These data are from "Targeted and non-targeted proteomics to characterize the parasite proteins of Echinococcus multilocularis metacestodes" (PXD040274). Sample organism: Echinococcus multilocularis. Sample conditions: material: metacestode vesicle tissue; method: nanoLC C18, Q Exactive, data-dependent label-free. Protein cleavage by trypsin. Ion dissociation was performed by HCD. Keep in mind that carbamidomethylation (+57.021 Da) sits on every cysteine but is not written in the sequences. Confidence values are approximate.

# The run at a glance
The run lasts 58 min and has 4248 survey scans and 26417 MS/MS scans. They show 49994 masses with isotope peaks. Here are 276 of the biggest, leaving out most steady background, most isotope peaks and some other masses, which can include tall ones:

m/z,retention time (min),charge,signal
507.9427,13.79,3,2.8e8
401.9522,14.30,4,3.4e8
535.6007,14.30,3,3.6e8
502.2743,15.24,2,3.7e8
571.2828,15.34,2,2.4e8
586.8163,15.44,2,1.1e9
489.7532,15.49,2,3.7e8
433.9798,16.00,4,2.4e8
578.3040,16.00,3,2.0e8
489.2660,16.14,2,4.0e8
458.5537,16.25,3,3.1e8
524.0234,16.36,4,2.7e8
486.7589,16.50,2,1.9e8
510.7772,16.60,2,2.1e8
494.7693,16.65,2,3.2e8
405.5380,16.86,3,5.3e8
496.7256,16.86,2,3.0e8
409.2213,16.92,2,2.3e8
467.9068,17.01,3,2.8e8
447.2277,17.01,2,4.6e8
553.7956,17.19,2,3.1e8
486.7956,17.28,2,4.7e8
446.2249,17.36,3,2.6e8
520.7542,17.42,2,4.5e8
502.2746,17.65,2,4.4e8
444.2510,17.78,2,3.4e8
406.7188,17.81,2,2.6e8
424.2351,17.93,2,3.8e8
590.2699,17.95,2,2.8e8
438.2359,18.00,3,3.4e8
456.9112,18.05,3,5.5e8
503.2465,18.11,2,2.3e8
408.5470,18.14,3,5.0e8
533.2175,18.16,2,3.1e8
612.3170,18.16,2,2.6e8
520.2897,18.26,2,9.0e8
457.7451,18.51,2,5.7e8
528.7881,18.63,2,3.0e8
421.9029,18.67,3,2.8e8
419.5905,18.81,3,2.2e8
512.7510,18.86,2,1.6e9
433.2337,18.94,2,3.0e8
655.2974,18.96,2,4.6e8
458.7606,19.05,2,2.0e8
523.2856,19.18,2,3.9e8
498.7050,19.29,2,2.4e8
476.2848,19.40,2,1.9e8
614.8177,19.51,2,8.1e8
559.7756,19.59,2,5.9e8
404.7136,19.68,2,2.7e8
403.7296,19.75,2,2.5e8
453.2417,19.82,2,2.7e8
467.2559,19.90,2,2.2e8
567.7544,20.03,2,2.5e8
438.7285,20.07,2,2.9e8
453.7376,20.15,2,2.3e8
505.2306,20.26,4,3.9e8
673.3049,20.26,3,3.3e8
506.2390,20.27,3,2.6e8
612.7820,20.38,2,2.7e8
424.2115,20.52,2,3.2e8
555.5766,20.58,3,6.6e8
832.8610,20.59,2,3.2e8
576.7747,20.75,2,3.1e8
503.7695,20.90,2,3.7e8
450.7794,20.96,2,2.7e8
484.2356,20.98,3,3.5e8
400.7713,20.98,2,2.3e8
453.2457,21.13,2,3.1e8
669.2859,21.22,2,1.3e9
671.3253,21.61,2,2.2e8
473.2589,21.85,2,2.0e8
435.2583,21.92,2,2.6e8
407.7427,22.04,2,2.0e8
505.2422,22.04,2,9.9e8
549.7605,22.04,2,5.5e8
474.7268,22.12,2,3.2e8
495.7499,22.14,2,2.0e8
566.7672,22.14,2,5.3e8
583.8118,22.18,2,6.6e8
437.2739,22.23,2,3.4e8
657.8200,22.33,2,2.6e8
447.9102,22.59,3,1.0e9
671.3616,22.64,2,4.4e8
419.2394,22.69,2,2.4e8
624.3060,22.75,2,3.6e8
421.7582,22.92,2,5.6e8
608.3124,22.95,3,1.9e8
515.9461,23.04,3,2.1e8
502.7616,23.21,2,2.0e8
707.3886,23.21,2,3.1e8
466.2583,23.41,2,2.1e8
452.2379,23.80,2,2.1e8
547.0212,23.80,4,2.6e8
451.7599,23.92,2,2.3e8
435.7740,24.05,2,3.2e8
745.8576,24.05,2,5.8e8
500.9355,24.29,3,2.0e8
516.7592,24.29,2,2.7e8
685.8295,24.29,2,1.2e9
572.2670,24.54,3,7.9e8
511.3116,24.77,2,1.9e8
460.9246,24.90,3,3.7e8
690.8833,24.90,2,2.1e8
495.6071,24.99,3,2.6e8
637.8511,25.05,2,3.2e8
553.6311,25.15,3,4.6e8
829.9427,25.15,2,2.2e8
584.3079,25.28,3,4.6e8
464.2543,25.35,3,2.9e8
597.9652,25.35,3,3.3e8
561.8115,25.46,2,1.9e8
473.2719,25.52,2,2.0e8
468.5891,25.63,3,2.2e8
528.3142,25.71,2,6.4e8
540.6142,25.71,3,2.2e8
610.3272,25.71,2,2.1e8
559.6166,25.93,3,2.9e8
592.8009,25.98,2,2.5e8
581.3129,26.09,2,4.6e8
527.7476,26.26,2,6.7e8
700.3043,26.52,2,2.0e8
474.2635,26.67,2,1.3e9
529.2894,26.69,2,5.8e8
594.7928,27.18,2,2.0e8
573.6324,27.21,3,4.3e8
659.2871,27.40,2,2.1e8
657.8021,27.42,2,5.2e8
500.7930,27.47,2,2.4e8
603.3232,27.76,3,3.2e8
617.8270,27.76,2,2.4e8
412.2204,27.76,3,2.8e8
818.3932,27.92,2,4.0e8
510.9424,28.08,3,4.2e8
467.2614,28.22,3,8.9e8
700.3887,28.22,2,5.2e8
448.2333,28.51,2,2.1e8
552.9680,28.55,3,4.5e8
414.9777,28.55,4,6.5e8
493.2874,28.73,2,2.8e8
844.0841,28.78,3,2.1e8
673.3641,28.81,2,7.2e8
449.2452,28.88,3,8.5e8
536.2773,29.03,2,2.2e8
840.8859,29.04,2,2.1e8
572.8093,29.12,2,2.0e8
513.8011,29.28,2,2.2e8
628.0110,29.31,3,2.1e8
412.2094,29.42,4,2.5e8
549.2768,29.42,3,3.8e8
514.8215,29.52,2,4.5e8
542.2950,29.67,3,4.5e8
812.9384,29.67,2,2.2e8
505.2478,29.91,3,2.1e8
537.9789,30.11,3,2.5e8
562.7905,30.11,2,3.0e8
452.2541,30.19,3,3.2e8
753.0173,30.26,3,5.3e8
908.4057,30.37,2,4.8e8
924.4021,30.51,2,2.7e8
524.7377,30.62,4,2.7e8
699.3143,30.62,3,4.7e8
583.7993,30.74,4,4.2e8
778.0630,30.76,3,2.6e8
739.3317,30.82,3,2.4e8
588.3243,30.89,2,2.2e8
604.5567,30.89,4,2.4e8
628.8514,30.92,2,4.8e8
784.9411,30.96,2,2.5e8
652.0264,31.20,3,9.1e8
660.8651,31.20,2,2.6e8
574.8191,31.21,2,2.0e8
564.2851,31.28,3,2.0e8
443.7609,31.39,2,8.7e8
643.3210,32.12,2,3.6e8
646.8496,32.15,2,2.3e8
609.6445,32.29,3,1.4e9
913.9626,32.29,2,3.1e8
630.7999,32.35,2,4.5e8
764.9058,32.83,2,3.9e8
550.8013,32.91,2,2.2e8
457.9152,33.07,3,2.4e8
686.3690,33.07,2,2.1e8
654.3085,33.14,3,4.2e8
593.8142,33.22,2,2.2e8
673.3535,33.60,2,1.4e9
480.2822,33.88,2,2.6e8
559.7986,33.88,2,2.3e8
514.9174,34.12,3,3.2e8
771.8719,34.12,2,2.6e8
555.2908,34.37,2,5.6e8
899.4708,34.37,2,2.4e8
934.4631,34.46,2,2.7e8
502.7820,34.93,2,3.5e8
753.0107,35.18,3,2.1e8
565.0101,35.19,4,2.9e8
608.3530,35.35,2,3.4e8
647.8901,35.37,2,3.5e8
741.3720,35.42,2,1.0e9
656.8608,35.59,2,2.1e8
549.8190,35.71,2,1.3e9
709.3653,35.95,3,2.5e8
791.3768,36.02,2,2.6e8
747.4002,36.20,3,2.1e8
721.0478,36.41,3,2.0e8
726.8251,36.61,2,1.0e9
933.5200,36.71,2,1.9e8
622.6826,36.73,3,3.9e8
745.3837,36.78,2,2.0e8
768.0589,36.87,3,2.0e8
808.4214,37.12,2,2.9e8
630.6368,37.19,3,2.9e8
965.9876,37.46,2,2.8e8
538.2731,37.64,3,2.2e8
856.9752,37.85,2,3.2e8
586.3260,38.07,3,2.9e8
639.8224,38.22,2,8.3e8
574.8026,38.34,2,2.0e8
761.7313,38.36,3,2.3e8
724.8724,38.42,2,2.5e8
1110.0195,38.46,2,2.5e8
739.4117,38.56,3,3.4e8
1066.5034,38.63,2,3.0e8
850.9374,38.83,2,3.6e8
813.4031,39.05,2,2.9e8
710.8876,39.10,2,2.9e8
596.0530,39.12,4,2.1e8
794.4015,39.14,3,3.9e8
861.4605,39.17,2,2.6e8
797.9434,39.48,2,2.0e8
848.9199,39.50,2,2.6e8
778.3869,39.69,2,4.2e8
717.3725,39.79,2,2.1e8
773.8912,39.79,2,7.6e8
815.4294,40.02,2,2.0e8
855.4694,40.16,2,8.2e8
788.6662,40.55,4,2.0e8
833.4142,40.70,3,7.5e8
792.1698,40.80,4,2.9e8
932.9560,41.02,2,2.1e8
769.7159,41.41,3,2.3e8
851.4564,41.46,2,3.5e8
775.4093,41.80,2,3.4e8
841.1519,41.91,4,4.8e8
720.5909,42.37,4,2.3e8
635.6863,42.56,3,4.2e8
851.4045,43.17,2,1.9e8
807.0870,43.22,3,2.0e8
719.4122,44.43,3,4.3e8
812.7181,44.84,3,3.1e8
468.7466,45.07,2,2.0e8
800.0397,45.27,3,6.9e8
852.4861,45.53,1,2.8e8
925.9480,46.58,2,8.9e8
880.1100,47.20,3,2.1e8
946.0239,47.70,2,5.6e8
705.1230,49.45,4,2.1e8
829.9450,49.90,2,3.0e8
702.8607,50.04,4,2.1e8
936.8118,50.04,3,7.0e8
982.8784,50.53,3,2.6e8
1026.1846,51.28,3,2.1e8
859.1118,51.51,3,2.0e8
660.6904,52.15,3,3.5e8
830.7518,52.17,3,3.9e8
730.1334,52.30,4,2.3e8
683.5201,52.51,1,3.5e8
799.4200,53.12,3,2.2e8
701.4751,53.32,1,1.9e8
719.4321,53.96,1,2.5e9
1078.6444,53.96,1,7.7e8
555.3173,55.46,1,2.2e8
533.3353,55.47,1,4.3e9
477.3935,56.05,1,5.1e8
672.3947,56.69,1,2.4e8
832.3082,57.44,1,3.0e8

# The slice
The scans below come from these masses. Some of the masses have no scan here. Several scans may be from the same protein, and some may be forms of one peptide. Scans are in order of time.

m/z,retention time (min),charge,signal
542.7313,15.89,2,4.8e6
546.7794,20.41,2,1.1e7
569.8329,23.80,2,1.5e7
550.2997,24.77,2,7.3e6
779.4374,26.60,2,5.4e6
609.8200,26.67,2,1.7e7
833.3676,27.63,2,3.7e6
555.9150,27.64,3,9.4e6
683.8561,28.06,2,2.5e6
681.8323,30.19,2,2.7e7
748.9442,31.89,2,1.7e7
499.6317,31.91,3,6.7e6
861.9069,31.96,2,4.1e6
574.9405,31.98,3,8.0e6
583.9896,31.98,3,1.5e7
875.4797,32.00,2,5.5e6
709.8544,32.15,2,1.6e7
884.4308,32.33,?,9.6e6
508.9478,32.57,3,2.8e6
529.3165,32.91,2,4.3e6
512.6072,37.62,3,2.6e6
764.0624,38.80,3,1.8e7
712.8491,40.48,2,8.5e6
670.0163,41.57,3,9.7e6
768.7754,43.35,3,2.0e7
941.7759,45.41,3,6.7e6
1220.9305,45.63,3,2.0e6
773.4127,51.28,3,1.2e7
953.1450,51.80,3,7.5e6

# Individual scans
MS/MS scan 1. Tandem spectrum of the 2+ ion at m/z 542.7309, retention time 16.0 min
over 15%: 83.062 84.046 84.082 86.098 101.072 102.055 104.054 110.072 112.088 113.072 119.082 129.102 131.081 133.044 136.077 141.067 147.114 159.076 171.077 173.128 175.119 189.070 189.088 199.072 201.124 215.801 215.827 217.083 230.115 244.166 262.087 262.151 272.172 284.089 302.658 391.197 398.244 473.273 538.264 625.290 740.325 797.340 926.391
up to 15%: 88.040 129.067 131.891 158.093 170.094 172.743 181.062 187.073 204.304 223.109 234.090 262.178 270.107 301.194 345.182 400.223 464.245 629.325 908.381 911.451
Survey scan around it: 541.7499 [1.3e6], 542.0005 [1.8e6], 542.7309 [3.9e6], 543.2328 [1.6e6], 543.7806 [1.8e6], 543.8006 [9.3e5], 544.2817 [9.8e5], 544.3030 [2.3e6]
First choice: ASEGDSFESR - high
Protein: Choline transporter-like protein (EmuJ_000203700, A0A087W176)
Assigned peaks:
797.340: y7
625.290: y5
102.055: immonium E
175.119: y1
262.151: y2
131.081: a2
159.076: b2
141.067: b2-H2O
391.197: y3
84.046: immonium E-H2O
538.264: y4
926.391: y8
740.325: y6
112.088: immonium R-NH3
270.107: b3-H2O
158.093: y1-NH3
908.381: y8-H2O
88.040: immonium D

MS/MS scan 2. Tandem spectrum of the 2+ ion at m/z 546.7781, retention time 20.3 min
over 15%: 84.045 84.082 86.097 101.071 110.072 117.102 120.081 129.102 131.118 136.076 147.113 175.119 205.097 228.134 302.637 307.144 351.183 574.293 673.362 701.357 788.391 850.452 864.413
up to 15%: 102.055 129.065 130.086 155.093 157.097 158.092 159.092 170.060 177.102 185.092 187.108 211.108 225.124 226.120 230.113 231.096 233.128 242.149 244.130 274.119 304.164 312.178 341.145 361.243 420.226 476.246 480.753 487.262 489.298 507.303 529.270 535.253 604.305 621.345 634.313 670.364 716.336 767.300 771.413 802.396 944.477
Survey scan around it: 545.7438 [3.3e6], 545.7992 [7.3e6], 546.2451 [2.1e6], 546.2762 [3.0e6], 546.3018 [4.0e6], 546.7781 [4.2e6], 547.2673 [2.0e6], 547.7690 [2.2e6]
First choice: FGVSPQTAER picked at isotope +1 - high
Protein: Glutathione synthetase (EmuJ_000700600, A0A068YBB2)
Assigned peaks:
120.081: immonium F
701.357: y6
175.119: y1
788.391: b8
205.097: b2
84.045: immonium E-H2O
351.183: y6^2+
101.071: immonium Q
102.055: immonium E
476.246: y4
304.164: b3
604.305: y5
944.477: y9
244.130: int(GVS)
226.120: int(GVS-H2O)
177.102: a2
158.092: y1-NH3

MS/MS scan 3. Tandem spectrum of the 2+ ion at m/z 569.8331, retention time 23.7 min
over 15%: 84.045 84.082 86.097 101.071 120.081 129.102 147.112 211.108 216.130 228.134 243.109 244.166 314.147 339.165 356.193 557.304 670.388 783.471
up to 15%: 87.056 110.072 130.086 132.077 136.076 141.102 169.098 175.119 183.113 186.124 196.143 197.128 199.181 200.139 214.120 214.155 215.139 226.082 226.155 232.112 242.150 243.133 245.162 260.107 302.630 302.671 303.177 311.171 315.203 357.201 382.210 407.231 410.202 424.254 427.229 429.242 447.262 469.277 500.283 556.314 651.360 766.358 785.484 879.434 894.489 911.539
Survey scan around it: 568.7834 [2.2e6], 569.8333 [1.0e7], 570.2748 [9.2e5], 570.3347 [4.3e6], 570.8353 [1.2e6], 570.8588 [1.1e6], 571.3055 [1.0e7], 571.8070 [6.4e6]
First choice: LNQLLGANAPK - high
Protein: Glutathione synthetase (EmuJ_000700600, A0A068YBB2)
Assigned peaks:
86.097: immonium L/I
557.304: y6
244.166: y2
670.388: y7
356.193: b3
101.071: immonium Q
228.134: b2
243.109: int(NQ)
783.471: y8
129.102: y1-H2O
339.165: b3-NH3
84.045: immonium Q-NH3
314.147: int(GANA)
147.112: y1
84.082: immonium K-NH3
211.108: b2-NH3
315.203: y3
226.155: y2-H2O
500.283: y5
87.056: immonium N
469.277: b4
200.139: a2
214.155: int(QL-CO)
242.150: int(QL)
429.242: y4
130.086: y1-NH3
911.539: y9
141.102: int(AP-CO)
169.098: int(AP)

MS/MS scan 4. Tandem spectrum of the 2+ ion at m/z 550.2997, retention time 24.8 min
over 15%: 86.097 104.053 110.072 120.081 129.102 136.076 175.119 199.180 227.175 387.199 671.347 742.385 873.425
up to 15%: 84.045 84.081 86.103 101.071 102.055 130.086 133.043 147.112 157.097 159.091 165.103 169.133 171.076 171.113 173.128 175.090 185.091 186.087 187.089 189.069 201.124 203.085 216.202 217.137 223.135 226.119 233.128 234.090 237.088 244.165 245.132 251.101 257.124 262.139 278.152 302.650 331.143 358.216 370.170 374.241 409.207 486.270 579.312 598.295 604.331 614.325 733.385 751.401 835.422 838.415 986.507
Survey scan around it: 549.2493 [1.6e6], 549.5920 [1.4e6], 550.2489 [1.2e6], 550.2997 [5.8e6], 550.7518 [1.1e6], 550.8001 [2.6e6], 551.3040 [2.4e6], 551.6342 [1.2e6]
First choice: ILMAGQVPDR - high
Protein: Protein FAM98A (EmuJ_000433700, A0A068Y4J4)
Assigned peaks:
86.097: immonium L/I
199.180: a2
873.425: y8
227.175: b2
742.385: y7
175.119: y1
671.347: y6
104.053: immonium M
387.199: y3
370.170: y3-NH3
486.270: b5
986.507: y9
203.085: int(MA)
84.045: immonium Q-NH3
175.090: int(MA-CO)
217.137: int(LM-CO)
101.071: immonium Q
245.132: int(LM)
358.216: b3
257.124: int(AGQ)
186.087: int(GQ)

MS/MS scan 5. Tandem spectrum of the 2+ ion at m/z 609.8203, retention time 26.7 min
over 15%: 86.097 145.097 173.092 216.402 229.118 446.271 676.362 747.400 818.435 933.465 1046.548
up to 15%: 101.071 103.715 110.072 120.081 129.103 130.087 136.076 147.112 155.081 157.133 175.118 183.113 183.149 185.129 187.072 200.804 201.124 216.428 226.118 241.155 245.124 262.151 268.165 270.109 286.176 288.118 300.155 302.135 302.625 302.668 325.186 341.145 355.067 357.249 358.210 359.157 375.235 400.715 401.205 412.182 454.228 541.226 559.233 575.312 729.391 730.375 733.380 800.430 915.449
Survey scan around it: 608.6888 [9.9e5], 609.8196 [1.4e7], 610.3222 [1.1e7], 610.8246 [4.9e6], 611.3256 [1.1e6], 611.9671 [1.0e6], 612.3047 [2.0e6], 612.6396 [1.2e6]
First choice: TAIDAATEAISR - high
Protein: Dynein light chain (EmuJ_000684700, A0A068YAL1)
Assigned peaks:
933.465: y9
86.097: immonium L/I
173.092: b2
145.097: a2
818.435: y8
676.362: y6
747.400: y7
1046.548: y10
446.271: y4
229.118: int(ID)
300.155: int(AID)
575.312: y5
175.118: y1
401.205: b4
262.151: y2
157.133: int(AI-CO)
201.124: int(IS)
286.176: b3
359.157: int(DAAT)
375.235: y3
915.449: y9-H2O
729.391: y7-H2O
245.124: y2-NH3
185.129: int(AI)
155.081: b2-H2O
800.430: y8-H2O
187.072: int(DA)
183.113: int(IS-H2O)
400.715: y8-H2O^2+
454.228: b5-H2O
358.210: y3-NH3
730.375: y7-NH3
268.165: b3-H2O
302.135: int(ATE)

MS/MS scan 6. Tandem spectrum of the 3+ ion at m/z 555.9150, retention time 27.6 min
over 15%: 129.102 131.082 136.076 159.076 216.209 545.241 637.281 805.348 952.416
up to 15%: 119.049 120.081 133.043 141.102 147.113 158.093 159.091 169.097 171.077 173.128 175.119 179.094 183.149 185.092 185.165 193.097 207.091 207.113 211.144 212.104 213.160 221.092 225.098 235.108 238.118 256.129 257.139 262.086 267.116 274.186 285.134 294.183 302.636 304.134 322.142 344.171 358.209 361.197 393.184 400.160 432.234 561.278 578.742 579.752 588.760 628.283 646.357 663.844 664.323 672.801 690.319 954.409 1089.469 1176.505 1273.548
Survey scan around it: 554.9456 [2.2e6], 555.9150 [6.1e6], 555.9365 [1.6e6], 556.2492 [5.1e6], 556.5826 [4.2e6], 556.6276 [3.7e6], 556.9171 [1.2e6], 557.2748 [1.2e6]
First choice: TGYAPSHFDEEAWR - high
Protein: Glutathione synthetase (EmuJ_000700600, A0A068YBB2)
Assigned peaks:
136.076: immonium Y
952.416: y7
545.241: y8^2+
805.348: y6
637.281: y10^2+
131.082: a2
159.076: b2
690.319: y5
175.119: y1
120.081: immonium F
588.760: y9^2+
207.113: int(YA-CO)
672.801: y11^2+
432.234: y3
322.142: b3
193.097: int(GY-CO)
1176.505: y9
221.092: int(GY)
225.098: int(SH)
141.102: int(AP-CO)
561.278: y4
1273.548: y10
285.134: int(HF)
235.108: int(YA)
169.097: int(AP)
159.091: immonium W
1089.469: y8
579.752: y9-H2O^2+
628.283: y10-H2O^2+
158.093: y1-NH3
257.139: int(HF-CO)
256.129: int(APS)
361.197: y2
344.171: y2-NH3
400.160: int(HFD)
238.118: int(APS-H2O)
185.092: int(PS)

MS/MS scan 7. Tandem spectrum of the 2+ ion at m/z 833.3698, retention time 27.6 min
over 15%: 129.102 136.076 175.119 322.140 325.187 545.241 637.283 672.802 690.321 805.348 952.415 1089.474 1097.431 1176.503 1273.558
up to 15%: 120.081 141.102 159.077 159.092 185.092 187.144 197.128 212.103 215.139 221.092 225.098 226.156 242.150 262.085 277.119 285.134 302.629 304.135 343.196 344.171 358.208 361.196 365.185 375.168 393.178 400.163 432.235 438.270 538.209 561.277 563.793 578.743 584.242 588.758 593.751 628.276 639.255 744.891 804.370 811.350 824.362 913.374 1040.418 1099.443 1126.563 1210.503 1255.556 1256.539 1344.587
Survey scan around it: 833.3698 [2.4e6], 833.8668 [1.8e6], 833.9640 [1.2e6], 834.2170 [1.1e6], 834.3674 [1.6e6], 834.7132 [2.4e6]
Same neutral mass as scan 6, in a different charge state and at about the same time. Shared peaks include scan 6's y7, y8, y8^2+, y9, y9^2+, y10, y10^2+ and y11^2+.
First choice: TGYAPSHFDEEAWR - high
Protein: Glutathione synthetase (EmuJ_000700600, A0A068YBB2)
Assigned peaks:
136.076: immonium Y
1273.558: y10
322.140: b3
952.415: y7
637.283: y10^2+
545.241: y8^2+
805.348: y6
690.321: y5
672.802: y11^2+
1176.503: y9
175.119: y1
1089.474: y8
588.758: y9^2+
432.235: y3
393.178: b4
561.277: y4
1344.587: y11
159.077: b2
159.092: immonium W
225.098: int(SH)
584.242: int(PSHFD)
285.134: int(HF)
361.196: y2
1255.556: y10-H2O
628.276: y10-H2O^2+
344.171: y2-NH3
1256.539: y10-NH3
185.092: int(PS)
400.163: int(HFD)
375.168: b4-H2O
120.081: immonium F
221.092: int(GY)
824.362: precursor-H2O^2+
Likely interfering peptide: GAITIIGGGDTATCCAK (2+), giving b3 242.150, b4 343.196, y4 538.209, y5 639.255, y10 1040.418, y11 1097.431

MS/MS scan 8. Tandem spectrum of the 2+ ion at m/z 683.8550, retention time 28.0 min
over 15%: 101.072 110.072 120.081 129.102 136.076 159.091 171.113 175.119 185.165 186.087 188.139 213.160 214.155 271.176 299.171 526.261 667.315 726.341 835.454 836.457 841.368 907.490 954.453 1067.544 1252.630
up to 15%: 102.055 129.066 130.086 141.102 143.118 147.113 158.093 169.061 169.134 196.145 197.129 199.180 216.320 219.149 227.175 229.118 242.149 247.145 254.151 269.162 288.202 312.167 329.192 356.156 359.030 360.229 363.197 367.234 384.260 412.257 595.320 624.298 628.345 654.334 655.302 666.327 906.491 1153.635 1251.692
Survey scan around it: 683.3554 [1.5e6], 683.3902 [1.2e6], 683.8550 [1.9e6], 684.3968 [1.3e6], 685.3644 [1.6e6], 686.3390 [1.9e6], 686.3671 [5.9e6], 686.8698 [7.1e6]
First choice: IGQILDAEYTSR picked at isotope +1 - high
Protein: Protein FAM98A (EmuJ_000433700, A0A068Y4J4)
Assigned peaks:
299.171: b3
954.453: y8
841.368: y7
101.072: immonium Q
726.341: y6
175.119: y1
186.087: int(GQ)
1067.544: y9
136.076: immonium Y
526.261: y4
171.113: b2
214.155: int(QI-CO)
271.176: a3
412.257: b4
655.302: y5
242.149: int(QI)
384.260: a4
158.093: y1-NH3
227.175: int(IL)
199.180: int(IL-CO)
229.118: int(LD)
363.197: y3
102.055: immonium E
143.118: a2

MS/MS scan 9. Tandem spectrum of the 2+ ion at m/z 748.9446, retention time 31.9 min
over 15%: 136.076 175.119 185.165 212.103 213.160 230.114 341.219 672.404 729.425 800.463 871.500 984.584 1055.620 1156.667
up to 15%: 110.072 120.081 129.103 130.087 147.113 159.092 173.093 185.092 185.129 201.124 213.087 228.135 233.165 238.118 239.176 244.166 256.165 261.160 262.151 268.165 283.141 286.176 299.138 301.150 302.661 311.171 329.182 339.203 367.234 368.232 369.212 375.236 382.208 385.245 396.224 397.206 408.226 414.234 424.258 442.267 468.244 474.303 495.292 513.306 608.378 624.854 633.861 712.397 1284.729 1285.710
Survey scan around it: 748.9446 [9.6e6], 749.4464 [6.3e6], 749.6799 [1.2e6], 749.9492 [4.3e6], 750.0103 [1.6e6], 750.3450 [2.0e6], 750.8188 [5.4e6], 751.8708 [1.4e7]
First choice: LVQTALAAGPTVLSR - high
Protein: Glutathione synthetase (EmuJ_000700600, A0A068YBB2)
Assigned peaks:
871.500: y9
729.425: y7
800.463: y8
984.584: y10
1156.667: y12
1055.620: y11
185.165: a2
672.404: y6
212.103: int(QT-H2O)
175.119: y1
230.114: int(QT)
213.160: b2
341.219: b3
495.292: b5-H2O
286.176: int(TAL)
268.165: int(TAL-H2O)
301.150: int(QTA)
228.135: int(VQ)
513.306: b5
424.258: b4-H2O
283.141: int(QTA-H2O)
262.151: y2
1284.729: y13
375.236: y3
414.234: int(QTAL)
633.861: y13-H2O^2+
442.267: b4
201.124: int(TV)
311.171: int(VQT-H2O)
712.397: y7-NH3
173.093: int(TA)
185.129: int(AL)
329.182: int(VQT)
608.378: b6-H2O
256.165: int(ALA)
474.303: y4

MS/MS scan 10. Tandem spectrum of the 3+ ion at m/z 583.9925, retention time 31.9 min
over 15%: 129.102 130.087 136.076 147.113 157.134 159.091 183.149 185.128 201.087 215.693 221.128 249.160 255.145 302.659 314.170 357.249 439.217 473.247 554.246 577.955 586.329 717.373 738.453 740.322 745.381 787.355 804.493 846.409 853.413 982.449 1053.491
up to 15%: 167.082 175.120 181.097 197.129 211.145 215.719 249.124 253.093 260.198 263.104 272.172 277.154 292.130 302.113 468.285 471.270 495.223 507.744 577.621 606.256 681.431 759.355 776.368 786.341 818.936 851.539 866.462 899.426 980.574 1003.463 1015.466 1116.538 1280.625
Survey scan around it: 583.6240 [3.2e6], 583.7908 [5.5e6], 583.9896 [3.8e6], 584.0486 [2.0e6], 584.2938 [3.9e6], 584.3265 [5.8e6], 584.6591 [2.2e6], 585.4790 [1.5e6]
First choice: IYQLDHELGPVQPLK - fairly high
Protein: Glutathione synthetase (EmuJ_000700600, A0A068YBB2)
Assigned peaks:
136.076: immonium Y
357.249: y3
249.160: a2
147.113: y1
129.102: y1-H2O
130.087: y1-NH3
738.453: y7
851.539: y8
277.154: b2
468.285: y4-NH3
260.198: y2
681.431: y6
980.574: y9
899.426: b7
818.936: y14^2+
495.223: int(LDHE)

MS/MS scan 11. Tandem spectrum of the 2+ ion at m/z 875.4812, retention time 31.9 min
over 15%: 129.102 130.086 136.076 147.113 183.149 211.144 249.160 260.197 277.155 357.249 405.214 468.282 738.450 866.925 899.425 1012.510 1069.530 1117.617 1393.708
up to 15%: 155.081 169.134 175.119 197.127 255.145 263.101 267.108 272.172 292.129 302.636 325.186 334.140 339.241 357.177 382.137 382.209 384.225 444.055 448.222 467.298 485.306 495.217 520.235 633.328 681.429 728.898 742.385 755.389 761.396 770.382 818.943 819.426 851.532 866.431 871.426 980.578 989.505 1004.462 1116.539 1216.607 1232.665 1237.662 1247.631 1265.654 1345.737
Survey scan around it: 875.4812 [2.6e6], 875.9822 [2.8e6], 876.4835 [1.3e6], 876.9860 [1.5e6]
The same neutral mass as scan 10, at another charge and at about the same time. The peaks in common include that scan's y1, y2, y3, y6, y7, y8, y9 and y14^2+.
First choice: IYQLDHELGPVQPLK - high
Protein: Glutathione synthetase (EmuJ_000700600, A0A068YBB2)
Assigned peaks:
357.249: y3
147.113: y1
183.149: int(PL-CO)
899.425: b7
1069.530: b9
129.102: y1-H2O
249.160: a2
405.214: b3
738.450: y7
136.076: immonium Y
1012.510: b8
468.282: y4-NH3
211.144: int(PL)
1393.708: b12
277.155: b2
130.086: y1-NH3
260.197: y2
851.532: y8
1265.654: b11
292.129: int(YQ)
467.298: y4-H2O
1247.631: b11-H2O
1232.665: y11
770.382: b6
980.578: y9
681.429: y6
742.385: a6
1345.737: y12
633.328: b5
728.898: y13-NH3^2+
818.943: y14^2+
325.186: int(PVQ)
495.217: int(LDHE)
169.134: int(PV-CO)
357.177: int(QLD)
871.426: a7
339.241: y3-H2O
382.209: int(GPVQ)
1237.662: a11
382.137: int(DHE)
485.306: y4
267.108: int(HE)
197.127: int(PV)
155.081: int(GP)

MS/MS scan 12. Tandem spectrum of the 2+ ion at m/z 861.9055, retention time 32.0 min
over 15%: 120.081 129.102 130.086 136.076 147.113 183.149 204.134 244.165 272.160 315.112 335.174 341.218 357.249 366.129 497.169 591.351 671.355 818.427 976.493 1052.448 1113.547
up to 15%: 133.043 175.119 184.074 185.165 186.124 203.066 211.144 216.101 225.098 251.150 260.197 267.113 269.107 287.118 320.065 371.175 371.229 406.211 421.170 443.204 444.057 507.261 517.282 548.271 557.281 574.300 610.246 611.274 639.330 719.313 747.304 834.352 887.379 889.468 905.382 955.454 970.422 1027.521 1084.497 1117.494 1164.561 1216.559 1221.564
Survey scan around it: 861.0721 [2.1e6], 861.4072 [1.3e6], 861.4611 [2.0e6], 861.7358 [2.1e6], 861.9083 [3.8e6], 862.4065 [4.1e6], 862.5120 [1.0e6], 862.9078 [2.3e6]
First choice: SDYMLHSAFPGCPLK - high
Protein: Glutathione synthetase (EmuJ_000700600, A0A068YBB2)
Assigned peaks:
136.076: immonium Y
366.129: b3
671.355: y6
357.249: y3
129.102: y1-H2O
147.113: y1
976.493: y9
1113.547: y10
130.086: y1-NH3
1052.448: b9
120.081: immonium F
183.149: int(PL-CO)
315.112: int(PGC)
818.427: y7
497.169: b4
225.098: int(HS)
133.043: immonium C(cam)
889.468: y8
905.382: b8
211.144: int(PL)
887.379: b8-H2O
747.304: b6
557.281: y10^2+
834.352: b7
251.150: int(LH)
719.313: a6
260.197: y2
203.066: b2
517.282: y4
371.175: int(CPL)
443.204: int(HSAF)
610.246: b5
574.300: y5
548.271: y10-H2O^2+

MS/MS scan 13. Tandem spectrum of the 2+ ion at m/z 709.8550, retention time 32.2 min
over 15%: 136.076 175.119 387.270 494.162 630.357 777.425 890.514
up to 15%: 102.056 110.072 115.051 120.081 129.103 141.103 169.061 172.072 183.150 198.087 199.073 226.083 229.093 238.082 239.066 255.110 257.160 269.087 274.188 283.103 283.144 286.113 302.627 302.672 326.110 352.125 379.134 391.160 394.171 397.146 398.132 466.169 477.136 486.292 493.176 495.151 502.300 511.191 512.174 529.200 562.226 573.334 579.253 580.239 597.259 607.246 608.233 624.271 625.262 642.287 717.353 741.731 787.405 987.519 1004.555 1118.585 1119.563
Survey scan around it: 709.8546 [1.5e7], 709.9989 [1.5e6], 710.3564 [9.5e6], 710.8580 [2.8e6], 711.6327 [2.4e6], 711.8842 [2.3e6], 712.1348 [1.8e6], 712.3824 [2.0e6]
First choice: EGGGNNIFGADIVR - high
Protein: Glutathione synthetase (EmuJ_000700600, A0A068YBB2)
Assigned peaks:
777.425: y7
630.357: y6
387.270: y3
175.119: y1
890.514: y8
512.174: b6-NH3
511.191: b6-H2O
1004.555: y9
624.271: b7-H2O
502.300: y4
120.081: immonium F
229.093: int(NN)
397.146: b5-H2O
283.103: b4-H2O
573.334: y5
274.188: y2
398.132: b5-NH3
1118.585: y10
625.262: b7-NH3
257.160: y2-NH3
169.061: b2-H2O
172.072: int(GN)
391.160: int(FGAD)
529.200: b6
987.519: y9-NH3
102.056: a1
115.051: int(GG)
642.287: b7
226.083: b3-H2O
286.113: int(GNN)

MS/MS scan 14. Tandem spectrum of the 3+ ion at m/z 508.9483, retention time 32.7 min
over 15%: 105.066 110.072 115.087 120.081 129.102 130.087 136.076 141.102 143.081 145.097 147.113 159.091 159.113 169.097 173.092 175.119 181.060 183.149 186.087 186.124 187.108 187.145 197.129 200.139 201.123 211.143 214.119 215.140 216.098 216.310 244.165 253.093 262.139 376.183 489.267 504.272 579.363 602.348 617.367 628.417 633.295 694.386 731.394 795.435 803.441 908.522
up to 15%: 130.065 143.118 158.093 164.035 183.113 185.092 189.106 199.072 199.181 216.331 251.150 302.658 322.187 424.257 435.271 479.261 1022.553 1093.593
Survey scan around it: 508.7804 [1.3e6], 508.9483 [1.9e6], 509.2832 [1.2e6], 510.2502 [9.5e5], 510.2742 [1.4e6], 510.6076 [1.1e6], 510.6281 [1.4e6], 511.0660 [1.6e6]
First choice: SQITANLTDYLKR picked at isotope +2 - high
Protein: Protein FAM98A (EmuJ_000433700, A0A068Y4J4)
Assigned peaks:
175.119: y1
216.098: b2
795.435: y6
136.076: immonium Y
579.363: y4
694.386: y5
908.522: y7
200.139: y3-NH3^2+
1022.553: y8
199.072: b2-NH3
1093.593: y9
158.093: y1-NH3

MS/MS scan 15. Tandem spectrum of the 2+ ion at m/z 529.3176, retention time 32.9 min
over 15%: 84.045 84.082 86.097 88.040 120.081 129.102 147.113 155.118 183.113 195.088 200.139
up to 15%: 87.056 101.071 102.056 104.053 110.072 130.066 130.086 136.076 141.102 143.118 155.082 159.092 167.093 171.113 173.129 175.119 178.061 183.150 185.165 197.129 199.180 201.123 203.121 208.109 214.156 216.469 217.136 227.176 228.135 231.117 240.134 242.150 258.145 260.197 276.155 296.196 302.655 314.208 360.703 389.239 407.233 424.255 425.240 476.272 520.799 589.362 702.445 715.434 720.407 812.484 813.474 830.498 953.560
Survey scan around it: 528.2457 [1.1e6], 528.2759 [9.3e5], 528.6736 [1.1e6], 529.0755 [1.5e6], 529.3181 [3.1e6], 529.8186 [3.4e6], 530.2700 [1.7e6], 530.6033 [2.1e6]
First choice: NIQLLSLEK - high
Protein: Protein FAM98A (EmuJ_000433700, A0A068Y4J4)
Assigned peaks:
86.097: immonium L/I
200.139: a2
129.102: y1-H2O
147.113: y1
84.082: immonium K-NH3
183.113: int(LS-H2O)
84.045: immonium E-H2O
476.272: y4
228.135: b2
130.086: y1-NH3
201.123: int(LS)
589.362: y5
101.071: immonium Q
813.474: y7-NH3
830.498: y7
702.445: y6
276.155: y2
258.145: y2-H2O
199.180: int(LL-CO)
389.239: y3
242.150: int(IQ)
520.799: precursor-NH3^2+
87.056: a1
173.129: int(LS-CO)
812.484: y7-H2O
214.156: int(IQ-CO)
102.056: immonium E
227.176: int(LL)
296.196: int(LLS-H2O)
314.208: int(LLS)

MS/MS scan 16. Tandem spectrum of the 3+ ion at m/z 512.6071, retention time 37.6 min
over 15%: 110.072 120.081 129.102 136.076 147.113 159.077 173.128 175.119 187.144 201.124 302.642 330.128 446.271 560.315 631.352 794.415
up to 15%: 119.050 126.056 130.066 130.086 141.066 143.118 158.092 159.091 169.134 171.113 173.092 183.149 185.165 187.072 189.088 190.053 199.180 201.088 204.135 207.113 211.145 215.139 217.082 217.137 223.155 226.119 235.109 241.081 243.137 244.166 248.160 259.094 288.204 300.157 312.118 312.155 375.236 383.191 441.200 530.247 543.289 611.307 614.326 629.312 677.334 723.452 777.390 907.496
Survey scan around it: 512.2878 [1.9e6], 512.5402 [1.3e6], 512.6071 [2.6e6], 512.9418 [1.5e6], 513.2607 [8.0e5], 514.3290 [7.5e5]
First choice: SIEEAVLYANASLR - high
Protein: Glutathione synthetase (EmuJ_000700600, A0A068YBB2)
Assigned peaks:
136.076: immonium Y
173.128: a2
631.352: y6
560.315: y5
794.415: y7
159.077: int(AS)
175.119: y1
446.271: y4
201.124: b2
330.128: int(EEA)
907.496: y8
375.236: y3
235.109: int(YA)
141.066: int(AS-H2O)
312.118: int(EEA-H2O)
259.094: int(EE)
201.088: int(EA)
543.289: y5-NH3
530.247: b5
614.326: y6-NH3
158.092: y1-NH3
143.118: int(AV-CO)
611.307: b6-H2O
207.113: int(YA-CO)
241.081: int(EE-H2O)
441.200: b4-H2O
288.204: y2
629.312: b6
777.390: y7-NH3
300.157: int(EAV)
173.092: int(EA-CO)
171.113: int(AV)
312.155: b3-H2O

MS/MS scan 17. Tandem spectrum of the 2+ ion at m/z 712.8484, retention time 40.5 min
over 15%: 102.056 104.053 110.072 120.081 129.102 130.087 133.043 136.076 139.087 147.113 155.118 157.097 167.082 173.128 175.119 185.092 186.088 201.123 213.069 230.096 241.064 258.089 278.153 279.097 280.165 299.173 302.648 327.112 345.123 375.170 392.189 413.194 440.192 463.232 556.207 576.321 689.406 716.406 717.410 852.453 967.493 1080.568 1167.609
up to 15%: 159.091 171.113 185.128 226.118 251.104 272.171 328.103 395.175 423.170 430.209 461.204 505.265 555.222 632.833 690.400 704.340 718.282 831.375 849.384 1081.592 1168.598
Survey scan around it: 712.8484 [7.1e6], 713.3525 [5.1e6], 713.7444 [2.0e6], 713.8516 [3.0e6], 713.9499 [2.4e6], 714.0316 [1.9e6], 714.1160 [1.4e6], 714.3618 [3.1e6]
First choice: CPSIDYLLANMK - high
Protein: Glutathione synthetase (EmuJ_000700600, A0A068YBB2)
Assigned peaks:
133.043: a1
463.232: y4
392.189: y3
967.493: y8
345.123: b3
327.112: b3-H2O
147.113: y1
576.321: y5
129.102: y1-H2O
173.128: int(SI-CO)
136.076: immonium Y
258.089: b2
278.153: y2
167.082: int(PS-H2O)
852.453: y7
1167.609: y10
130.087: y1-NH3
689.406: y6
185.092: int(PS)
375.170: y3-NH3
230.096: a2
104.053: immonium M
201.123: int(SI)
1080.568: y9
299.173: int(LAN)
279.097: int(DY)
186.088: int(AN)
157.097: int(PS-CO)
440.192: b4-H2O
555.222: b5-H2O
505.265: int(IDYL)
430.209: int(LANM)
251.104: int(DY-CO)
185.128: int(LA)
849.384: b7
831.375: b7-H2O
632.833: y11^2+
718.282: b6-H2O
704.340: precursor-NH3^2+

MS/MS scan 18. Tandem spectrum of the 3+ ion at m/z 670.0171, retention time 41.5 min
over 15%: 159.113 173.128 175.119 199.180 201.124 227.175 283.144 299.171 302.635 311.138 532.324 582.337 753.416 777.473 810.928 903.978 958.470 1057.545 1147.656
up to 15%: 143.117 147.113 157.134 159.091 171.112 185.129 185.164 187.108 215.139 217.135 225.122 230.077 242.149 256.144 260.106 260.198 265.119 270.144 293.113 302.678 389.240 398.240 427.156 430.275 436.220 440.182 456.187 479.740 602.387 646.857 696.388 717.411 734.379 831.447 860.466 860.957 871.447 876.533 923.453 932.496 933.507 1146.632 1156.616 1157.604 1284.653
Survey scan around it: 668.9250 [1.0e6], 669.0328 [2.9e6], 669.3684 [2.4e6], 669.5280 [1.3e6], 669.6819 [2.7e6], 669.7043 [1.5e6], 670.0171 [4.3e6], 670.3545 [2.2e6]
First choice: FYELGLQVVSHSDPFIR picked at isotope +1 - fairly high
Assigned peaks:
532.324: y4
283.144: a2
175.119: y1
958.470: y8
311.138: b2
1057.545: y9
299.171: int(GLQ)
1156.616: y10
871.447: y7
734.379: y6
933.507: b8-H2O isotope
440.182: b3
398.240: int(GLQV)
1284.653: y11
427.156: int(SHSD)
436.220: y7^2+
932.496: b8-H2O
479.740: y8^2+

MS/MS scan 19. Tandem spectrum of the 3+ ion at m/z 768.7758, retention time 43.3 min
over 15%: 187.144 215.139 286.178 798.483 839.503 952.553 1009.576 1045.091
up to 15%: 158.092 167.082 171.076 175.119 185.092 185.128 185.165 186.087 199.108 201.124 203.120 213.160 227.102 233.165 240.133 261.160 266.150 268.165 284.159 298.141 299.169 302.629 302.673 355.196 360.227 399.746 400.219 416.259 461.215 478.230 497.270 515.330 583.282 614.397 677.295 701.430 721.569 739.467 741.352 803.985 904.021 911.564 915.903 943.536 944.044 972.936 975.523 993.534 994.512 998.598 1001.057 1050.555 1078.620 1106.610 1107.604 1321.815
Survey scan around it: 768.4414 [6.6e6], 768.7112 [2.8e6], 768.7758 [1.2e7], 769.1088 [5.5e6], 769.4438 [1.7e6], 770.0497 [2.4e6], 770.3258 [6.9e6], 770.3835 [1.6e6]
First choice: TLANPEAERPLLSLPSVVLGAR picked at isotope +1 - high
Protein: Choline transporter-like protein (EmuJ_000203700, A0A087W176)
Assigned peaks:
187.144: a2
952.553: y18^2+
215.139: b2
798.483: y8
1045.091: y20^2+
1009.576: y19^2+
286.178: b3
839.503: y16^2+
185.165: int(VL-CO)
213.160: int(VL)
175.119: y1
1321.815: y13
399.746: y8^2+
186.087: int(AN)
515.330: y5
701.430: y7
904.021: y17^2+
158.092: y1-NH3
998.598: y10
739.467: y14^2+
614.397: y6
944.044: y18-NH3^2+
268.165: b3-H2O
583.282: int(PEAER)
299.169: int(LAN)
803.985: y15^2+
943.536: y18-H2O^2+
185.092: int(PS)
266.150: int(PSV-H2O)
400.219: b4
201.124: int(LS)
227.102: int(PE)
416.259: y4
284.159: int(PSV)
185.128: int(LA)
298.141: int(PEA)
199.108: int(PE-CO)
911.564: y9
497.270: b5
167.082: int(PS-H2O)

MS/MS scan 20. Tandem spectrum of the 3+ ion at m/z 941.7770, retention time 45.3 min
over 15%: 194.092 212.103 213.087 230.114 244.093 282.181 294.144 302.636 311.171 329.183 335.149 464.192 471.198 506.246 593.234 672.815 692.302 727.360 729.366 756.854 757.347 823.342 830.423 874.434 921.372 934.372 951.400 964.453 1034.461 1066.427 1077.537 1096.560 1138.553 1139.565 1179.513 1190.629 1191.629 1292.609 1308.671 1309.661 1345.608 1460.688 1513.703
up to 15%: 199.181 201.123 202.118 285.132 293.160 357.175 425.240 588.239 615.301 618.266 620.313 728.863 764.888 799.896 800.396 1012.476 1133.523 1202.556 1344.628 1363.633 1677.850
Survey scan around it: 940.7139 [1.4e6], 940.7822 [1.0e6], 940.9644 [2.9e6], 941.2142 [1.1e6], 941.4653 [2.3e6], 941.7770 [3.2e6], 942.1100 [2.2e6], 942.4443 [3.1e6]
First choice: QTVLSTDFHFADPAIIDQMVEECR picked at isotope +1 - high
Protein: Glutathione synthetase (EmuJ_000700600, A0A068YBB2)
Assigned peaks:
1066.427: y8
1179.513: y9
692.302: y5
1460.688: y12
951.400: y7
593.234: y4
823.342: y6
335.149: y2
212.103: b2-H2O
1345.608: b12-NH3
311.171: b3-H2O
230.114: b2
672.815: b12-H2O^2+
934.372: y7-NH3
464.192: y3
329.183: b3
874.434: b8-H2O
757.347: b14-NH3^2+
213.087: b2-NH3
471.198: int(HFAD)
756.854: b14-H2O^2+
282.181: int(PAI)
506.246: b9-H2O^2+
727.360: b7-H2O
244.093: int(DQ)
1513.703: b14-NH3
285.132: int(FH)
202.118: a2
357.175: int(IDQ)
201.123: int(TV)
1363.633: y11
1344.628: b12-H2O
425.240: b4-NH3
615.301: b11-H2O^2+
1012.476: b9-NH3

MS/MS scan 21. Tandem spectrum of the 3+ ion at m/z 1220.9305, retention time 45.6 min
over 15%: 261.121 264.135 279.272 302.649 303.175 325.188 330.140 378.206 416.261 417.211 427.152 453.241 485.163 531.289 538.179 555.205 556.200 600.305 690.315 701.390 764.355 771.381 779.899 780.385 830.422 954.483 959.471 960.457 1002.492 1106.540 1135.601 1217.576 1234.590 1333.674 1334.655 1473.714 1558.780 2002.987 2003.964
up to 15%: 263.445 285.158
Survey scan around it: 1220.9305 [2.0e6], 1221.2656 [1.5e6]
First choice: QNSDGAIMTLQHTFLPSPYPQVQFEEAVDIQR picked at isotope +1 - fairly high
Protein: Glutathione synthetase (EmuJ_000700600, A0A068YBB2)
Assigned peaks:
416.261: y3
1558.780: y13
1106.540: y9
1234.590: y10
779.899: y13^2+
325.188: int(PQV)
959.471: y8
701.390: y6
556.200: b6-NH3
485.163: b5-NH3
1217.576: y10-NH3
830.422: y7
1333.674: y11
453.241: int(PQVQ)
531.289: y4
417.211: int(AIMT)
2002.987: y17
771.381: y13-NH3^2+
261.121: int(PY)
764.355: b14-NH3^2+
690.315: b13-H2O^2+
303.175: y2
427.152: b4-H2O
330.140: b3

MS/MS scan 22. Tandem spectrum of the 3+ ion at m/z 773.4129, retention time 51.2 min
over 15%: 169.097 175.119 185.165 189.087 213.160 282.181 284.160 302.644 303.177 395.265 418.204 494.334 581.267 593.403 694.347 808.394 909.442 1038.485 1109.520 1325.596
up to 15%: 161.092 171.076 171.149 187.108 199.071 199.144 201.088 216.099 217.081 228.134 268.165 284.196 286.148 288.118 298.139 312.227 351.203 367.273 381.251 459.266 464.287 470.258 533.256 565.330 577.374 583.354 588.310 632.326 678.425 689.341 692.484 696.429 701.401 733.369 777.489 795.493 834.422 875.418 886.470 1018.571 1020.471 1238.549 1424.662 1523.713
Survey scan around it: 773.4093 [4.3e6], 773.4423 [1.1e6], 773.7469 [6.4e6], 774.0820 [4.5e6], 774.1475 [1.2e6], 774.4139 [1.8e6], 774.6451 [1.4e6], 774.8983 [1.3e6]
First choice: TSLPAILVVVSEAETNIYDQR - high
Protein: Glutathione synthetase (EmuJ_000700600, A0A068YBB2)
Assigned peaks:
303.177: y2
581.267: y4
909.442: y7
282.181: int(LPA)
395.265: int(LPAI)
494.334: int(PAILV)
1109.520: y9
169.097: int(PA)
284.160: b3-H2O
808.394: y6
1038.485: y8
593.403: int(PAILVV)
213.160: int(LV)
1325.596: y11
175.119: y1
185.165: int(LV-CO)
189.087: b2
418.204: y3
694.347: y5
217.081: int(SE)
171.076: b2-H2O
1424.662: y12
777.489: b8-H2O
312.227: int(LVV)
199.144: int(VV)
286.148: y2-NH3
161.092: a2
171.149: int(VV-CO)
565.330: b6-H2O
288.118: int(SEA)
696.429: b7
201.088: int(EA)
228.134: int(NI)
216.099: int(TN)
470.258: b5
1020.471: y8-H2O
199.071: int(SE-H2O)
187.108: int(VS)
795.493: b8

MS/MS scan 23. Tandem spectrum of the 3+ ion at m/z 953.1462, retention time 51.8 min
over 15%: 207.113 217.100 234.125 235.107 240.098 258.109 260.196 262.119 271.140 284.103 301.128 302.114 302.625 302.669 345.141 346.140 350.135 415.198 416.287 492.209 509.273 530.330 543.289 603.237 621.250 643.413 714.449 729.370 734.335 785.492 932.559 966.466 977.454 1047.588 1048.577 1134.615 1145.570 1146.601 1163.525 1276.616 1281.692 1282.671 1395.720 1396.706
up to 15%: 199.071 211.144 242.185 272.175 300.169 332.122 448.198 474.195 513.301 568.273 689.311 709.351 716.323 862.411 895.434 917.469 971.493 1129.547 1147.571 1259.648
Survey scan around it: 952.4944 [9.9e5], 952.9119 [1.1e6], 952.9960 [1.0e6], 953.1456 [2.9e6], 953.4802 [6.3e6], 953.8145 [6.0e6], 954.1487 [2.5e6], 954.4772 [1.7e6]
First choice: FSEQELKDWLWNFSDFAALNGVLK - high
Protein: Glutathione synthetase (EmuJ_000700600, A0A068YBB2)
Assigned peaks:
1134.615: y11
714.449: y7
785.492: y8
932.559: y9
530.330: y5
643.413: y6
1047.588: y10
416.287: y4
1276.616: b10
260.196: y2
301.128: int(WN)
235.107: b2
977.454: b8
217.100: b2-H2O
1281.692: y12
1395.720: y13
234.125: int(NF-CO)
492.209: b4
207.113: a2
302.114: int(DW)
1163.525: b9
543.289: int(LKDW)
621.250: b5
262.119: int(NF)
734.335: b6
350.135: int(FSD)
258.109: int(EQ)
271.140: int(NGV)
345.141: int(SEQ)
415.198: int(DWL)
240.098: int(EQ-H2O)
603.237: b5-H2O
346.140: b3-H2O
862.411: b13^2+
716.323: b6-H2O
448.198: int(WNF)
242.185: y2-H2O
300.169: int(WL)
332.122: int(FSD-H2O)
272.175: int(WL-CO)
513.301: y5-NH3
474.195: b4-H2O

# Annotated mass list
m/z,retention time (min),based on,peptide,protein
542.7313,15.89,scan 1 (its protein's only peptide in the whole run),ASEGDSFESR,Choline transporter-like protein (A0A087W176) (rests on one peptide)
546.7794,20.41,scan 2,FGVSPQTAER picked at isotope +1,Glutathione synthetase (A0A068YBB2)
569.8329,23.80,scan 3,LNQLLGANAPK,Glutathione synthetase (A0A068YBB2)
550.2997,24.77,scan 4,ILMAGQVPDR,Protein FAM98A (A0A068Y4J4)
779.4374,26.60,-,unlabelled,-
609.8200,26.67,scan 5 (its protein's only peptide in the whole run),TAIDAATEAISR,Dynein light chain (A0A068YAL1) (rests on one peptide)
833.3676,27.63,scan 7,TGYAPSHFDEEAWR,Glutathione synthetase (A0A068YBB2)
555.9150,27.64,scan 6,TGYAPSHFDEEAWR,Glutathione synthetase (A0A068YBB2)
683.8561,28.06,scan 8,IGQILDAEYTSR picked at isotope +1,Protein FAM98A (A0A068Y4J4)
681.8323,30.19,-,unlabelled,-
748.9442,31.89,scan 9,LVQTALAAGPTVLSR,Glutathione synthetase (A0A068YBB2)
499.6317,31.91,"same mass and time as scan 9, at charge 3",LVQTALAAGPTVLSR,Glutathione synthetase (A0A068YBB2)
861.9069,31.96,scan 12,SDYMLHSAFPGCPLK,Glutathione synthetase (A0A068YBB2)
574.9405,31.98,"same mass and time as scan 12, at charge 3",SDYMLHSAFPGCPLK,Glutathione synthetase (A0A068YBB2)
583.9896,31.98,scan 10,IYQLDHELGPVQPLK,Glutathione synthetase (A0A068YBB2)
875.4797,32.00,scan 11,IYQLDHELGPVQPLK,Glutathione synthetase (A0A068YBB2)
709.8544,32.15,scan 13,EGGGNNIFGADIVR,Glutathione synthetase (A0A068YBB2)
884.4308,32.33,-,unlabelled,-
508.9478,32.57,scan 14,SQITANLTDYLKR picked at isotope +2,Protein FAM98A (A0A068Y4J4)
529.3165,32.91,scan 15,NIQLLSLEK,Protein FAM98A (A0A068Y4J4)
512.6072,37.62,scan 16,SIEEAVLYANASLR,Glutathione synthetase (A0A068YBB2)
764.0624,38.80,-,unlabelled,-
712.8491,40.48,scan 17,CPSIDYLLANMK,Glutathione synthetase (A0A068YBB2)
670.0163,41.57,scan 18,FYELGLQVVSHSDPFIR picked at isotope +1,-
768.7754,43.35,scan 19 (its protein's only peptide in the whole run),TLANPEAERPLLSLPSVVLGAR picked at isotope +1,Choline transporter-like protein (A0A087W176) (rests on one peptide)
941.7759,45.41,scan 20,QTVLSTDFHFADPAIIDQMVEECR picked at isotope +1,Glutathione synthetase (A0A068YBB2)
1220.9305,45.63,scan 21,QNSDGAIMTLQHTFLPSPYPQVQFEEAVDIQR picked at isotope +1,Glutathione synthetase (A0A068YBB2)
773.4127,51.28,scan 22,TSLPAILVVVSEAETNIYDQR,Glutathione synthetase (A0A068YBB2)
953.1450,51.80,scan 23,FSEQELKDWLWNFSDFAALNGVLK,Glutathione synthetase (A0A068YBB2)

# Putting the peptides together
- Scans 1 and 19: 2 peptides of Choline transporter-like protein (EmuJ_000203700, A0A087W176). These scans cover residues 140-149 and 209-230 of its 729 residues.
- Scans 2, 3, 6, 7, 9, 10, 11, 12, 13, 16, 17, 20, 21, 22 and 23: 13 peptides of Glutathione synthetase (EmuJ_000700600, A0A068YBB2). These scans cover residues 17-72, 108-122, 128-142, 168-178, 209-243, 282-295, 308-344, 352-375 and 388-401 of its 513 residues.
- Scans 4, 8, 14 and 15: 4 peptides of Protein FAM98A (EmuJ_000433700, A0A068Y4J4). These scans cover residues 123-135, 195-206, 262-270 and 287-296 of its 1179 residues.